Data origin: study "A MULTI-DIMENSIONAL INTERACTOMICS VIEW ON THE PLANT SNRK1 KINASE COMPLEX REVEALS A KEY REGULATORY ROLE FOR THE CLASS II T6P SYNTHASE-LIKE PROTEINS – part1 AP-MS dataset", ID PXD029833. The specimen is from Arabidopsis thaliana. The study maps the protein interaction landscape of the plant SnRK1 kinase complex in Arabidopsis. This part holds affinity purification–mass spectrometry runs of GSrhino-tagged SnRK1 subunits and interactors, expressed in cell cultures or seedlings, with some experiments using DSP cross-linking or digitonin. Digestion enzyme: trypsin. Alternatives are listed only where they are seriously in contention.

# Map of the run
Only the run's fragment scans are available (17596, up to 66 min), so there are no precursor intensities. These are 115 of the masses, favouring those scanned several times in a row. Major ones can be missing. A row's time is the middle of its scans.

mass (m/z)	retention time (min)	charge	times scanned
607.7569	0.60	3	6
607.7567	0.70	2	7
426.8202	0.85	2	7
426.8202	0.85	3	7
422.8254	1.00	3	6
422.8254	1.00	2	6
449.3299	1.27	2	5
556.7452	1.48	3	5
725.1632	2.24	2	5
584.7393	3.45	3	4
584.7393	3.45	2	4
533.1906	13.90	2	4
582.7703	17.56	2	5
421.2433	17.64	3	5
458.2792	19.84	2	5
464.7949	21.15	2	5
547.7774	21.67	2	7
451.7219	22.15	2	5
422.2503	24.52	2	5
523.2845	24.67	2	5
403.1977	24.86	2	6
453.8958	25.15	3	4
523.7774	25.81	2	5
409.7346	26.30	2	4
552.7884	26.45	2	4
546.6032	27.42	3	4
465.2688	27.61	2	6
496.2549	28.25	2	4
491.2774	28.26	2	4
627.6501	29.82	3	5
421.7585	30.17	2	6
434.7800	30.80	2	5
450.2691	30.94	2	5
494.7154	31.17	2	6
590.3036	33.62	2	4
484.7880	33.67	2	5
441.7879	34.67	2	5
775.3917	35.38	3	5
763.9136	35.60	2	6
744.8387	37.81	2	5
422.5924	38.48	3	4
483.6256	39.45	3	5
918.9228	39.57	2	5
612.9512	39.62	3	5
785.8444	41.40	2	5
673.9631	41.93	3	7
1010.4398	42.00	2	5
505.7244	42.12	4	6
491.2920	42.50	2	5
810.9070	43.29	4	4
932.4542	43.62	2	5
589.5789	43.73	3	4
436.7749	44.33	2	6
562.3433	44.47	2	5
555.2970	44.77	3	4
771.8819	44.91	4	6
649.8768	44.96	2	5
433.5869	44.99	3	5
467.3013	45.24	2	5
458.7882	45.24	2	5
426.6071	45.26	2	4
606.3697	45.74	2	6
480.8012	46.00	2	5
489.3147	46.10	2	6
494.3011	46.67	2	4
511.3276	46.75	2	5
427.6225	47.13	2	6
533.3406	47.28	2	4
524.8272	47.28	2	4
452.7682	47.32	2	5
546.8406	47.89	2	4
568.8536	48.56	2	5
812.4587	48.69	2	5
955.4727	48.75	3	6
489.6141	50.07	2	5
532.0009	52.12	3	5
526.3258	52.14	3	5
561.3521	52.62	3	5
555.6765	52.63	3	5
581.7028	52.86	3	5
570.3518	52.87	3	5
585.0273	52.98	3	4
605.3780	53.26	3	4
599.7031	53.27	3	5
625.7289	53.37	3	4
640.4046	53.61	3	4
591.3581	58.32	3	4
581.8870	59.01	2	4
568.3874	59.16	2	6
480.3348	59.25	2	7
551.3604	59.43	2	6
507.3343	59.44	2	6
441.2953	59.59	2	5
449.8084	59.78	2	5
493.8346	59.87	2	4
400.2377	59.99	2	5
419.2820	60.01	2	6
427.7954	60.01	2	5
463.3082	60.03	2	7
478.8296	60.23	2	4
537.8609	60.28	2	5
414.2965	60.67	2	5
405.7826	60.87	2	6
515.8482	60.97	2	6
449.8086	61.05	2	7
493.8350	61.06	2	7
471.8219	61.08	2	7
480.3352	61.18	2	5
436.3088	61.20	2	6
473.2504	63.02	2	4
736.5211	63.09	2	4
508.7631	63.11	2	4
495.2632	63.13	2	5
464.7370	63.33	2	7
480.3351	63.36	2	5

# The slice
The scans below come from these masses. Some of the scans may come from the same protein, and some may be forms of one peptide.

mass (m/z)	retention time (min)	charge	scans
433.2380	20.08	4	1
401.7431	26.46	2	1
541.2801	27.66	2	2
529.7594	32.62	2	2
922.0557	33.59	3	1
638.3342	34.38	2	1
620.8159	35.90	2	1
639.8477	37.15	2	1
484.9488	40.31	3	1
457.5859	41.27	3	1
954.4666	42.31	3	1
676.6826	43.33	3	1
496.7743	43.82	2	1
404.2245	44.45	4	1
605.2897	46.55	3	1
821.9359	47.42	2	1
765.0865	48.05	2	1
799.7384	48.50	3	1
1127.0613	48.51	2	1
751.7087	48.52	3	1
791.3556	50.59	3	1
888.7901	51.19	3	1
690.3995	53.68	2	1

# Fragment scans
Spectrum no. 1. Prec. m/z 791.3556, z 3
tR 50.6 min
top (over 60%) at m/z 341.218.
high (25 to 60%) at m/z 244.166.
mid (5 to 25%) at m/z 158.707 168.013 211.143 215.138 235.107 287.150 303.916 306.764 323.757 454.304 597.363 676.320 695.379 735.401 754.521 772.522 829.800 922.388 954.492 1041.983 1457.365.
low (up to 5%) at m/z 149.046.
Potential peptides:
1) FRWGEMDEDDDFDFLLPPK (confidence 90%)
Source protein: Eukaryotic translation initiation factor 3 subunit G (Q9C5Y9)
Peak identities: {"LP internal": 211.14, "y2": 244.17, "b2-NH3": 287.15, "y3": 341.22, "y4": 454.30, "b5": 676.32, "b13(2+)": 829.80, "b7": 922.39}

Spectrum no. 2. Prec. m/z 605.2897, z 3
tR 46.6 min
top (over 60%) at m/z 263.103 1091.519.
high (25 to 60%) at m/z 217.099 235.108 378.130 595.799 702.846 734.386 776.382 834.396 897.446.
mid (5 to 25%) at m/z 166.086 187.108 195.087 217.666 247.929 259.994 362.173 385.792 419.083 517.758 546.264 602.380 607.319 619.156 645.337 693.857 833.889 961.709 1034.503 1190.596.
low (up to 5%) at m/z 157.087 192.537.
Potential peptides:
1) FDFDVVGHYSRPEVF (confidence 99%)
Source protein: Bifunctional nitrilase/nitrile hydratase NIT4 (NIT4, P46011)
Peak identities: {"y1": 166.09, "GH internal": 195.09, "a2": 235.11, "b2": 263.10, "FDV internal": 362.17, "DFD internal": 378.13, "y8(2+)": 517.76, "y9(2+)": 546.26, "y10(2+)": 595.80, "y11(2+)": 645.34, "y12(2+)": 702.85, "y6": 734.39, "y13(2+)": 776.38, "y14(2+)": 833.89, "y14(2+) 13C": 834.40, "y7": 897.45, "y8": 1034.50, "y9": 1091.52, "y10": 1190.60}

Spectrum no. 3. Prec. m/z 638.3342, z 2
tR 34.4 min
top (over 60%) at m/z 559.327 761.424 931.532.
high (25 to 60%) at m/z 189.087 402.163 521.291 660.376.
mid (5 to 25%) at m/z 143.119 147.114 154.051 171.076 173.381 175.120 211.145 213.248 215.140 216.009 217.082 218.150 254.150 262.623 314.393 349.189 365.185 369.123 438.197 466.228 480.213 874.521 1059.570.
Potential peptides:
1) SEQGITTPLMAK (confidence 99%)
Source protein: DNA-damage-repair/toleration protein 111 (DRT111, P42698)
Peak identities: {"y1": 147.11, "a2": 189.09, "PL internal": 211.15, "IT internal": 215.14, "b2": 217.08, "y2": 218.15, "y3": 349.19, "b4": 402.16, "y10-H2O(2+)": 521.29, "y5": 559.33, "y6": 660.38, "y7": 761.42, "y9": 931.53}

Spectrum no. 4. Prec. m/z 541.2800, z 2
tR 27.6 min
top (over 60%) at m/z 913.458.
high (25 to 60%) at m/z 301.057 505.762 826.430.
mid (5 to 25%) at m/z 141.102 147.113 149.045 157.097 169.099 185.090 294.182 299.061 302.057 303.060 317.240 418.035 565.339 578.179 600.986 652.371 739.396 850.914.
Potential peptides:
1) APSSSSGLTFK (confidence 99%)
Source protein: COP9 signalosome complex subunit 6a (CSN6A, Q8W206) (or a close relative)
Peak identities: {"a2": 141.10, "y1": 147.11, "b2": 169.10, "y2": 294.18, "y10(2+)": 505.76, "y5": 565.34, "y6": 652.37, "y7": 739.40, "y8": 826.43, "y9": 913.46}

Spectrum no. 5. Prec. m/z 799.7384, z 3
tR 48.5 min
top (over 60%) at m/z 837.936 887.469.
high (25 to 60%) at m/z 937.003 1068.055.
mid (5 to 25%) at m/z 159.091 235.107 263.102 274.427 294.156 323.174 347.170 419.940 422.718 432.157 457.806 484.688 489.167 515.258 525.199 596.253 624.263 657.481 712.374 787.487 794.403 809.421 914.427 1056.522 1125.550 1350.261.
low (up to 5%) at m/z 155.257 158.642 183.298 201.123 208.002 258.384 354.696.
Relative to scan 2, this peptide measures about 583.35 Da heavier. Shared peaks include that scan's b2. Shifted by that mass, divided by the ion's charge: that scan's y8(2+) to 809.42 (y13(2+) here), y9(2+) to 837.94 (y14(2+) here), y10(2+) to 887.47 (y15(2+) here), y11(2+) to 937.00 (y16(2+) here), y13(2+) to 1068.06 (y18(2+) here).
Potential peptides:
1) FDFDVVGHYSRPEVFSLNIR (confidence 90%)
Source protein: Bifunctional nitrilase/nitrile hydratase NIT4 (NIT4, P46011)
Peak identities: {"SL internal": 201.12, "a2": 235.11, "b2": 263.10, "VGH internal": 294.16, "b4": 525.20, "b5": 624.26, "y18(3+)": 712.37, "y13(2+)": 809.42, "y14(2+)": 837.94, "y15(2+)": 887.47, "y16(2+)": 937.00, "y18(2+)": 1068.06, "y19(2+)": 1125.55}

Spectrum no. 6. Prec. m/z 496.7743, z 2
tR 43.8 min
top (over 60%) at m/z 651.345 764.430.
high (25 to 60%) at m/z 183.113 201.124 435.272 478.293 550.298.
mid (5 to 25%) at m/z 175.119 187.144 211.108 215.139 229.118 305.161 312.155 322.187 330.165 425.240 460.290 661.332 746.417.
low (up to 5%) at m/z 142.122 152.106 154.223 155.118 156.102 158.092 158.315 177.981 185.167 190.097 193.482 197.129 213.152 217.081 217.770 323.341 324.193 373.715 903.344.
Potential peptides:
1) EVLTDLFR (confidence 99%)
Source protein: Ribosome production factor 2 homolog (At3g23620, Q9LUG5)
Peak identities: {"y1-NH3": 158.09, "y1": 175.12, "LT-CO internal": 187.14, "LT-H2O internal": 197.13, "a2": 201.12, "b2-H2O": 211.11, "LT internal": 215.14, "TD internal": 217.08, "b2": 229.12, "y2-NH3": 305.16, "LTD-H2O internal": 312.16, "y2": 322.19, "b3-H2O": 324.19, "LTD internal": 330.17, "y6-H2O(2+)": 373.72, "b4-H2O": 425.24, "y3": 435.27, "y4": 550.30, "y5": 651.35, "y6-H2O": 746.42, "y6": 764.43}

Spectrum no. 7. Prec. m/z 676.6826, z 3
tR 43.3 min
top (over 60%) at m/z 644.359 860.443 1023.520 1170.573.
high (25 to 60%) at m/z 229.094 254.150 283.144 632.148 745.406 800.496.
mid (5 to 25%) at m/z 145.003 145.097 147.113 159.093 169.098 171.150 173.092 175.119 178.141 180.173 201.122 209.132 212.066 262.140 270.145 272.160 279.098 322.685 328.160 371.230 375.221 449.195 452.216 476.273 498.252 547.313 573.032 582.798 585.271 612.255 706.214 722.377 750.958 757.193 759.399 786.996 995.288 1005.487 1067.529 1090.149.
Potential peptides:
1) ATVVQASTVFYDTPATLDK isolated at M+1 (confidence 99%)
Source protein: Bifunctional nitrilase/nitrile hydratase NIT4 (NIT4, P46011)
Peak identities: {"a2": 145.10, "y1": 147.11, "PA internal": 169.10, "b2": 173.09, "TV internal": 201.12, "b3-H2O": 254.15, "y2": 262.14, "TPA internal": 270.15, "b3": 272.16, "YD internal": 279.10, "y6(2+)": 322.69, "b4": 371.23, "y3": 375.22, "y4": 476.27, "y5": 547.31, "y6": 644.36, "y7": 745.41, "y8": 860.44, "y9-H2O": 1005.49, "y10": 1170.57}

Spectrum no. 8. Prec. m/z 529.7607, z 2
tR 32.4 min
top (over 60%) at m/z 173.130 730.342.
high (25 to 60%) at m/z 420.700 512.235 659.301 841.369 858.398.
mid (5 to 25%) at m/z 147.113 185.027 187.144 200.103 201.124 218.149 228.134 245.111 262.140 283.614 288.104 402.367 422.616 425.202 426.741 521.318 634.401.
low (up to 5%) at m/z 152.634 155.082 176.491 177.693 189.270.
Potential peptides:
1) SLQAFSYDK (confidence 99%)
Source protein: a variant or close relative of Ribosome production factor 2 homolog (At3g23620, Q9LUG5)
Peak identities: {"y1": 147.11, "a2": 173.13, "QA internal": 200.10, "b2": 201.12, "y2-NH3": 245.11, "y2": 262.14, "y7-H2O(2+)": 420.70, "y3": 425.20, "y4": 512.24, "y5": 659.30, "y6": 730.34, "y7-NH3": 841.37, "y7": 858.40}

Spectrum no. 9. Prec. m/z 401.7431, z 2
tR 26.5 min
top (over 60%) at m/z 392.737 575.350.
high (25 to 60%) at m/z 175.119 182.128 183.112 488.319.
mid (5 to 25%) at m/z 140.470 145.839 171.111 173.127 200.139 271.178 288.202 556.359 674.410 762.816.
Potential peptides:
1) QVSSLLR (confidence 99%)
Source protein: COP9 signalosome complex subunit 6a (CSN6A, Q8W206) (or a close relative)
Peak identities: {"y1": 175.12, "a2": 200.14, "y2-NH3": 271.18, "y2": 288.20, "prec-H2O(2+)": 392.74, "y4": 488.32, "y5": 575.35, "y6": 674.41}

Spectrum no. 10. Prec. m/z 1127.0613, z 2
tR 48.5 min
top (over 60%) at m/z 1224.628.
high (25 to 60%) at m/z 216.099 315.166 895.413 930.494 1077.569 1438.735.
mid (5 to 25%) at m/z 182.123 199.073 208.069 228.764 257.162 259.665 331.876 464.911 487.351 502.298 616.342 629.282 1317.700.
Potential peptides:
1) SQVANEADTLFFSNLNNIQK (confidence 90%)
Source protein: Uncharacterized protein (Q8LC23)
Peak identities: {"b2-NH3": 199.07, "b2": 216.10, "y2-H2O": 257.16, "b3": 315.17, "y4": 502.30, "y5": 616.34, "b6": 629.28, "y8": 930.49, "y9": 1077.57, "y10": 1224.63}

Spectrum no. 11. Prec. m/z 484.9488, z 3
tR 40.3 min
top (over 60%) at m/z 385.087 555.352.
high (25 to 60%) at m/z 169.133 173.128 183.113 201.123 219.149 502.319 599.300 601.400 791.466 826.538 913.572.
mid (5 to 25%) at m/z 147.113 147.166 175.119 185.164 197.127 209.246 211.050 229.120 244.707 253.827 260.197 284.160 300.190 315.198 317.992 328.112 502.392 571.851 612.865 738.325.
Potential peptides:
1) LDDPVSPVKEILK (confidence 99%)
Source protein: Guanine nucleotide-binding protein-like NSN1 (NSN1, Q9M8Z5)
Peak identities: {"y1": 147.11, "a2": 201.12, "b2": 229.12, "y2": 260.20, "PVS internal": 284.16, "DDP internal": 328.11, "y4": 502.32, "y10(2+)": 555.35, "y11(2+)": 612.87, "y7": 826.54, "y8": 913.57}

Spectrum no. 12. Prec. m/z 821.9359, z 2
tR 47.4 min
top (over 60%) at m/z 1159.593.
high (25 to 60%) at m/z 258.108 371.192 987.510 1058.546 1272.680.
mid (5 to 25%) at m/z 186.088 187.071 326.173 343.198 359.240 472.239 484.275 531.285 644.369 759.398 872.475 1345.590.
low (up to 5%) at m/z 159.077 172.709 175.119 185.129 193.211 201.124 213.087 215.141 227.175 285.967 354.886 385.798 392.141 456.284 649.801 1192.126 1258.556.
Potential peptides:
1) GEALITADLDLGDIAR (confidence 99%)
Source protein: Bifunctional nitrilase/nitrile hydratase NIT4 (NIT4, P46011)
Peak identities: {"a2": 159.08, "y1": 175.12, "AL internal": 185.13, "b2": 187.07, "IT internal": 215.14, "LI internal": 227.18, "b3": 258.11, "a4": 343.20, "y3": 359.24, "b4": 371.19, "a5": 456.28, "b5": 484.28, "y5": 531.29, "y6": 644.37, "y7": 759.40, "y8": 872.48, "y9": 987.51, "y10": 1058.55, "y11": 1159.59, "y12": 1272.68}

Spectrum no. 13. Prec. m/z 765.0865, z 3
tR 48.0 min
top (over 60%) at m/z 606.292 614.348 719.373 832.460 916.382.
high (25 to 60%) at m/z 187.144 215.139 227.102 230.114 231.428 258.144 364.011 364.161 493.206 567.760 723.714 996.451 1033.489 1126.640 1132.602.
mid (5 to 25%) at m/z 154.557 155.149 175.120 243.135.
Potential peptides: no reliable match

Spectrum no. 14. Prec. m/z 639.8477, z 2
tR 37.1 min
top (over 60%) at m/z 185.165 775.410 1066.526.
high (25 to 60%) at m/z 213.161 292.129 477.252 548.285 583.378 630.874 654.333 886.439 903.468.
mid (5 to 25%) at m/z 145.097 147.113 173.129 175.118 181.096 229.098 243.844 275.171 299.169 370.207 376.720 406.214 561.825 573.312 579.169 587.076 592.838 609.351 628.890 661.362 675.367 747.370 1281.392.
Potential peptides:
1) VLYQNLAAMQK (confidence 99%)
Source protein: COP9 signalosome complex subunit 6a (CSN6A, Q8W206)
Peak identities: {"y1": 147.11, "a2": 185.17, "b2": 213.16, "y2": 275.17, "YQ internal": 292.13, "NLA internal": 299.17, "NLAA internal": 370.21, "y3": 406.21, "y4": 477.25, "y5": 548.29, "y6": 661.36, "y7": 775.41, "y8-NH3": 886.44, "y8": 903.47, "y9": 1066.53}

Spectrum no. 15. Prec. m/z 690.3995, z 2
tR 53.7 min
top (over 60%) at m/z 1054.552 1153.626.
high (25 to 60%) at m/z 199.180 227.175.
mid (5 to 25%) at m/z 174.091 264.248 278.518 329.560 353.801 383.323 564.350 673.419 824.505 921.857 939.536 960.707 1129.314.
Potential peptides:
1) LLVDDFLYLIR (confidence 99%)
Source protein: Transcription initiation factor TFIID subunit 13 (TAF13, Q6NQH4)
Peak identities: {"a2": 199.18, "b2": 227.18, "y4": 564.35, "y6": 824.51, "y7": 939.54, "y8": 1054.55, "y9": 1153.63}

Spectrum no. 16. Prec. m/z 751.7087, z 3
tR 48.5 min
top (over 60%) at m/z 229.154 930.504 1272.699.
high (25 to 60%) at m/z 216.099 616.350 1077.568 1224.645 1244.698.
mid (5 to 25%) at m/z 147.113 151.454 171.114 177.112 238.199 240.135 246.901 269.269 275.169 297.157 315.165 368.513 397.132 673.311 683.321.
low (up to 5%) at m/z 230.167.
The same neutral mass as scan 10, in a different charge state and at about the same time. Shared peaks include scan 10's b2, b3, y5, y8, y9 and y10.
Potential peptides:
1) SQVANEADTLFFSNLNNIQK (confidence 90%)
Source protein: Uncharacterized protein (Q8LC23)
Peak identities: {"y1": 147.11, "VA internal": 171.11, "b2": 216.10, "y2": 275.17, "b3-H2O": 297.16, "b3": 315.17, "y5": 616.35, "y8": 930.50, "y9": 1077.57, "y10": 1224.65}

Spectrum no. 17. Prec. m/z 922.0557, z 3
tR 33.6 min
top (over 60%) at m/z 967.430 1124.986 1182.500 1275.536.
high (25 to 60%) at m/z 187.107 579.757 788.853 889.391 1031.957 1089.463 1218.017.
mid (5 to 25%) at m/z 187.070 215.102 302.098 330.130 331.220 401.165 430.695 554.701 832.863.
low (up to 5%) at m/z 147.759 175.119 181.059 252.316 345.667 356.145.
Potential peptides:
1) DVDADADEGVNSPSSFPNSPDDSDRR (confidence 99%)
Source protein: Protein OXIDATIVE STRESS 3 LIKE 3 (O3L3, Q29PZ2)
Peak identities: {"y1": 175.12, "DA internal": 187.07, "a2": 187.11, "b2": 215.10, "DAD internal": 302.10, "b3": 330.13, "y2": 331.22, "b4": 401.17, "y7(2+)": 430.70, "y10(2+)": 579.76, "y14(2+)": 788.85, "y16(2+)": 889.39, "y18(2+)": 967.43, "y19(2+)": 1031.96, "y20(2+)": 1089.46, "y21(2+)": 1124.99, "y22(2+)": 1182.50, "y23(2+)": 1218.02, "y24(2+)": 1275.54}

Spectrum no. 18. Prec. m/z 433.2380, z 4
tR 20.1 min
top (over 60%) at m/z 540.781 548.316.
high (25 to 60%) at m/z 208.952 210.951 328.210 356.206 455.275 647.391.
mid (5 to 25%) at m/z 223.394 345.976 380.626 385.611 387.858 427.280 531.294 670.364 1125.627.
Potential peptides:
1) RQAVTNPTNTVSGTKR (confidence 90%)
Source protein: Heat shock 70 kDa protein 10, mitochondrial (HSP70-10, Q9LDZ0)
Peak identities: {"a3": 328.21, "b3": 356.21, "a4": 427.28, "b4": 455.28, "y5-NH3": 531.29, "y5": 548.32, "y6": 647.39, "b6": 670.36}

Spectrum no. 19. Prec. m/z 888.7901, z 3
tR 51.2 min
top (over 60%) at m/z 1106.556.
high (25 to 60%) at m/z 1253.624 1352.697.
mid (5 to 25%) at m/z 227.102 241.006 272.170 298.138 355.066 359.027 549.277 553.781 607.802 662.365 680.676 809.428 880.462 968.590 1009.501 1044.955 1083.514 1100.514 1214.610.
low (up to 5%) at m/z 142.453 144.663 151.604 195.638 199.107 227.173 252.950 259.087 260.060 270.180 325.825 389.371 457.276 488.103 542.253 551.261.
Potential peptides:
1) LLSEAAENGSQLVVFPEAFIGGYPR (confidence 90%)
Source protein: Bifunctional nitrilase/nitrile hydratase NIT4 (NIT4, P46011)
Peak identities: {"PE-CO internal": 199.11, "PE internal": 227.10, "b2": 227.17, "y2": 272.17, "PEA internal": 298.14, "y5": 549.28, "y10(2+)": 553.78, "y6": 662.37, "y7": 809.43, "y8": 880.46, "y9": 1009.50, "b11": 1100.51, "y10": 1106.56, "y11": 1253.62, "y12": 1352.70}

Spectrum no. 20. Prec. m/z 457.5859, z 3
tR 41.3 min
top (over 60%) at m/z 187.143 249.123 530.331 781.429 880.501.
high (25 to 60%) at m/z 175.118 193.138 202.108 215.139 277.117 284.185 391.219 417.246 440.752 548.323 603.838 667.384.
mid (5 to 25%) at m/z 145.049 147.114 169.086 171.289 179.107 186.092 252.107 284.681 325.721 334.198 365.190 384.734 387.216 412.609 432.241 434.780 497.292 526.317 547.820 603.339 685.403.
Potential peptides:
1) FETLVNHLIER (confidence 99%)
Source protein: Heat shock 70 kDa protein 10, mitochondrial (HSP70-10, Q9LDZ0)
Peak identities: {"y1": 175.12, "TL-CO internal": 187.14, "TL internal": 215.14, "a2": 249.12, "NH internal": 252.11, "b2": 277.12, "y5(2+)": 334.20, "NHL internal": 365.19, "y6(2+)": 391.22, "y3": 417.25, "y7-NH3(2+)": 432.24, "y7(2+)": 440.75, "y8(2+)": 497.29, "y4": 530.33, "y9(2+)": 547.82, "y9(2+) 13C": 548.32, "y10-H2O(2+)": 603.34, "y5": 667.38, "y6": 781.43, "y7": 880.50}

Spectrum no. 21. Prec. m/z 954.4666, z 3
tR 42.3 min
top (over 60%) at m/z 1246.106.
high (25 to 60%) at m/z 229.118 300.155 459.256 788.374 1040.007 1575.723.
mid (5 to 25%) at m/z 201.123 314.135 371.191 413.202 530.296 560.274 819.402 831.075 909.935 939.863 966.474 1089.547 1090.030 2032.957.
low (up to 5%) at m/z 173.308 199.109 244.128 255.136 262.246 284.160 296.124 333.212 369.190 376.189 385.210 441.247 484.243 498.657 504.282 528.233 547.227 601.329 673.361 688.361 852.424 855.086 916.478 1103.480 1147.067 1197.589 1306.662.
Potential peptides:
1) DLAAPTDVFIDKPPTGESSTMSAAPGTGK (confidence 99%)
Source protein: Eukaryotic translation initiation factor 3 subunit G (Q9C5Y9)
Peak identities: {"PT internal": 199.11, "a2": 201.12, "b2": 229.12, "DK internal": 244.13, "PTD-H2O internal": 296.12, "b3": 300.16, "PTD internal": 314.14, "b4": 371.19, "FID internal": 376.19, "PTDV internal": 413.20, "y5-H2O": 441.25, "y5": 459.26, "FIDK internal": 504.28, "y6": 530.30, "PTDVF internal": 560.27, "y7": 601.33, "PTDVFI internal": 673.36, "y8": 688.36, "y17(2+)": 788.37, "y9": 819.40, "y18(2+)": 852.42, "y19(2+)": 909.94, "y20(2+)": 966.47, "y21(2+)": 1040.01, "y22(2+)": 1089.55, "y23(2+)": 1147.07, "y24(2+)": 1197.59, "y25(2+)": 1246.11, "y17": 1575.72}

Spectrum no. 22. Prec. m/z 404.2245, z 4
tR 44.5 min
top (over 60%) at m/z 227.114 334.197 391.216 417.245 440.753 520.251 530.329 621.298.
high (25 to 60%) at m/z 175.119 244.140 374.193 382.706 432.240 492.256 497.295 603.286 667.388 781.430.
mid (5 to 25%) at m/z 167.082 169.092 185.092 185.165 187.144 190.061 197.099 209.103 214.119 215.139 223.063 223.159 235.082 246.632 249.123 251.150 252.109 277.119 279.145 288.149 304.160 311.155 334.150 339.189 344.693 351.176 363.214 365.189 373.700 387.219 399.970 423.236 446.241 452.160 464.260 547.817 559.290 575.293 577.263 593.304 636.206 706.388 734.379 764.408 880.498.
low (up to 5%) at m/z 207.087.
Compared with scan 20, this peptide measures about 243.13 Da heavier. The peaks in common include that scan's y4, y5, y5(2+), y6, y7, y7(2+), y8(2+) and y9(2+). Moved by the same mass: that scan's b2 to 520.25 (b4 here).
Potential peptides:
1) SRFETLVNHLIER (confidence 99%)
Source protein: Heat shock 70 kDa protein 10, mitochondrial (HSP70-10, Q9LDZ0)
Peak identities: {"y1": 175.12, "TL-CO internal": 187.14, "VN internal": 214.12, "TL internal": 215.14, "b2-NH3": 227.11, "b2": 244.14, "FE-CO internal": 249.12, "HL internal": 251.15, "NH internal": 252.11, "FE internal": 277.12, "y2": 304.16, "b5(2+)": 311.16, "y5(2+)": 334.20, "VNH internal": 351.18, "a3": 363.21, "y6-NH3(2+)": 382.71, "prec-NH3(4+)": 399.97, "y3": 417.25, "y7-NH3(2+)": 432.24, "y7(2+)": 440.75, "LVNH internal": 464.26, "a4": 492.26, "y8(2+)": 497.30, "b4": 520.25, "y4": 530.33, "y9(2+)": 547.82, "a5": 593.30, "b5-H2O": 603.29, "b5": 621.30, "y5": 667.39, "a6": 706.39, "b6": 734.38, "y6-NH3": 764.41, "y6": 781.43, "y7": 880.50}

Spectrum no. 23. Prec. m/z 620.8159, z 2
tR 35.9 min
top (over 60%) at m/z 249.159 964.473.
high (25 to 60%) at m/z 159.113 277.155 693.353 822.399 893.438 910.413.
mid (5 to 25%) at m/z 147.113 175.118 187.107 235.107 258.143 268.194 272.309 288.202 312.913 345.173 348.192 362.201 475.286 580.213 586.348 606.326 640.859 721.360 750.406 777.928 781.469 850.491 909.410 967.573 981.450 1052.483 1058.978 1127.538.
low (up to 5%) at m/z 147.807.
Potential peptides:
1) LYAAESMLNTK (confidence 99%)
Source protein: Guanine nucleotide-binding protein-like NSN1 (NSN1, Q9M8Z5)
Peak identities: {"y1": 147.11, "YA internal": 235.11, "a2": 249.16, "b2": 277.16, "y3-NH3": 345.17, "b3": 348.19, "y3": 362.20, "y4": 475.29, "y5": 606.33, "y6": 693.35, "y7": 822.40, "y8": 893.44, "y9": 964.47, "y10": 1127.54}

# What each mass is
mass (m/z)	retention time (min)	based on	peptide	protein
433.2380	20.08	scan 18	RQAVTNPTNTVSGTKR	HSP70-10
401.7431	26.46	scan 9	QVSSLLR	CSN6A (or a close relative)
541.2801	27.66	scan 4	APSSSSGLTFK	CSN6A (or a close relative)
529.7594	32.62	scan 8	SLQAFSYDK	a variant or close relative of At3g23620
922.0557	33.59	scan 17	DVDADADEGVNSPSSFPNSPDDSDRR	O3L3
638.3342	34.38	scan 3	SEQGITTPLMAK	DRT111
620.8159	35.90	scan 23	LYAAESMLNTK	NSN1
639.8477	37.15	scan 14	VLYQNLAAMQK	CSN6A
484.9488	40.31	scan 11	LDDPVSPVKEILK	NSN1
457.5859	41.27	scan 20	FETLVNHLIER	HSP70-10
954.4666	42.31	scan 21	DLAAPTDVFIDKPPTGESSTMSAAPGTGK	Eukaryotic translation initiation factor 3 subunit G (Q9C5Y9)
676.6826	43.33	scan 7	ATVVQASTVFYDTPATLDK isolated at M+1	NIT4
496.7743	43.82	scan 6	EVLTDLFR	At3g23620
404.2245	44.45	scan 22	SRFETLVNHLIER	HSP70-10
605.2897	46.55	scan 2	FDFDVVGHYSRPEVF	NIT4
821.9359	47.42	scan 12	GEALITADLDLGDIAR	NIT4
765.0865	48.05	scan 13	unassigned	-
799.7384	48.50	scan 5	FDFDVVGHYSRPEVFSLNIR	NIT4
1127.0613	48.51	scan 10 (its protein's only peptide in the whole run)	SQVANEADTLFFSNLNNIQK	Uncharacterized protein (Q8LC23) (rests on one peptide)
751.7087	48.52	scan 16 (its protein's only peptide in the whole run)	SQVANEADTLFFSNLNNIQK	Uncharacterized protein (Q8LC23) (rests on one peptide)
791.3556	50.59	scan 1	FRWGEMDEDDDFDFLLPPK	Eukaryotic translation initiation factor 3 subunit G (Q9C5Y9)
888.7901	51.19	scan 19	LLSEAAENGSQLVVFPEAFIGGYPR	NIT4
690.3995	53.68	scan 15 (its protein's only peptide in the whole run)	LLVDDFLYLIR	TAF13 (rests on one peptide)

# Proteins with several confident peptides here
- Scans 1 and 21: 2 peptides of Eukaryotic translation initiation factor 3 subunit G (Q9C5Y9). These scans cover residues 12-30 and 157-185 of its 294 residues.
- Scans 2, 5, 7, 12 and 19: 5 peptides of Bifunctional nitrilase/nitrile hydratase NIT4 (NIT4, P46011). These scans cover residues 38-56, 60-84, 298-313 and 316-335 of its 355 residues.
- Scans 4, 9 and 14: 3 peptides of COP9 signalosome complex subunit 6a (CSN6A, Q8W206). These scans cover residues 2-12, 228-238 and 250-256 of its 317 residues. 2 of the peptides could also come from a close relative.
- Scans 6 and 8: 2 peptides of Ribosome production factor 2 homolog (At3g23620, Q9LUG5) or of its close relatives.
- Scans 11 and 23: 2 peptides of Guanine nucleotide-binding protein-like NSN1 (NSN1, Q9M8Z5). These scans cover residues 331-343 and 513-523 of its 582 residues.
- Scans 18, 20 and 22: 3 peptides of Heat shock 70 kDa protein 10, mitochondrial (HSP70-10, Q9LDZ0). These scans cover residues 111-126 and 352-364 of its 682 residues.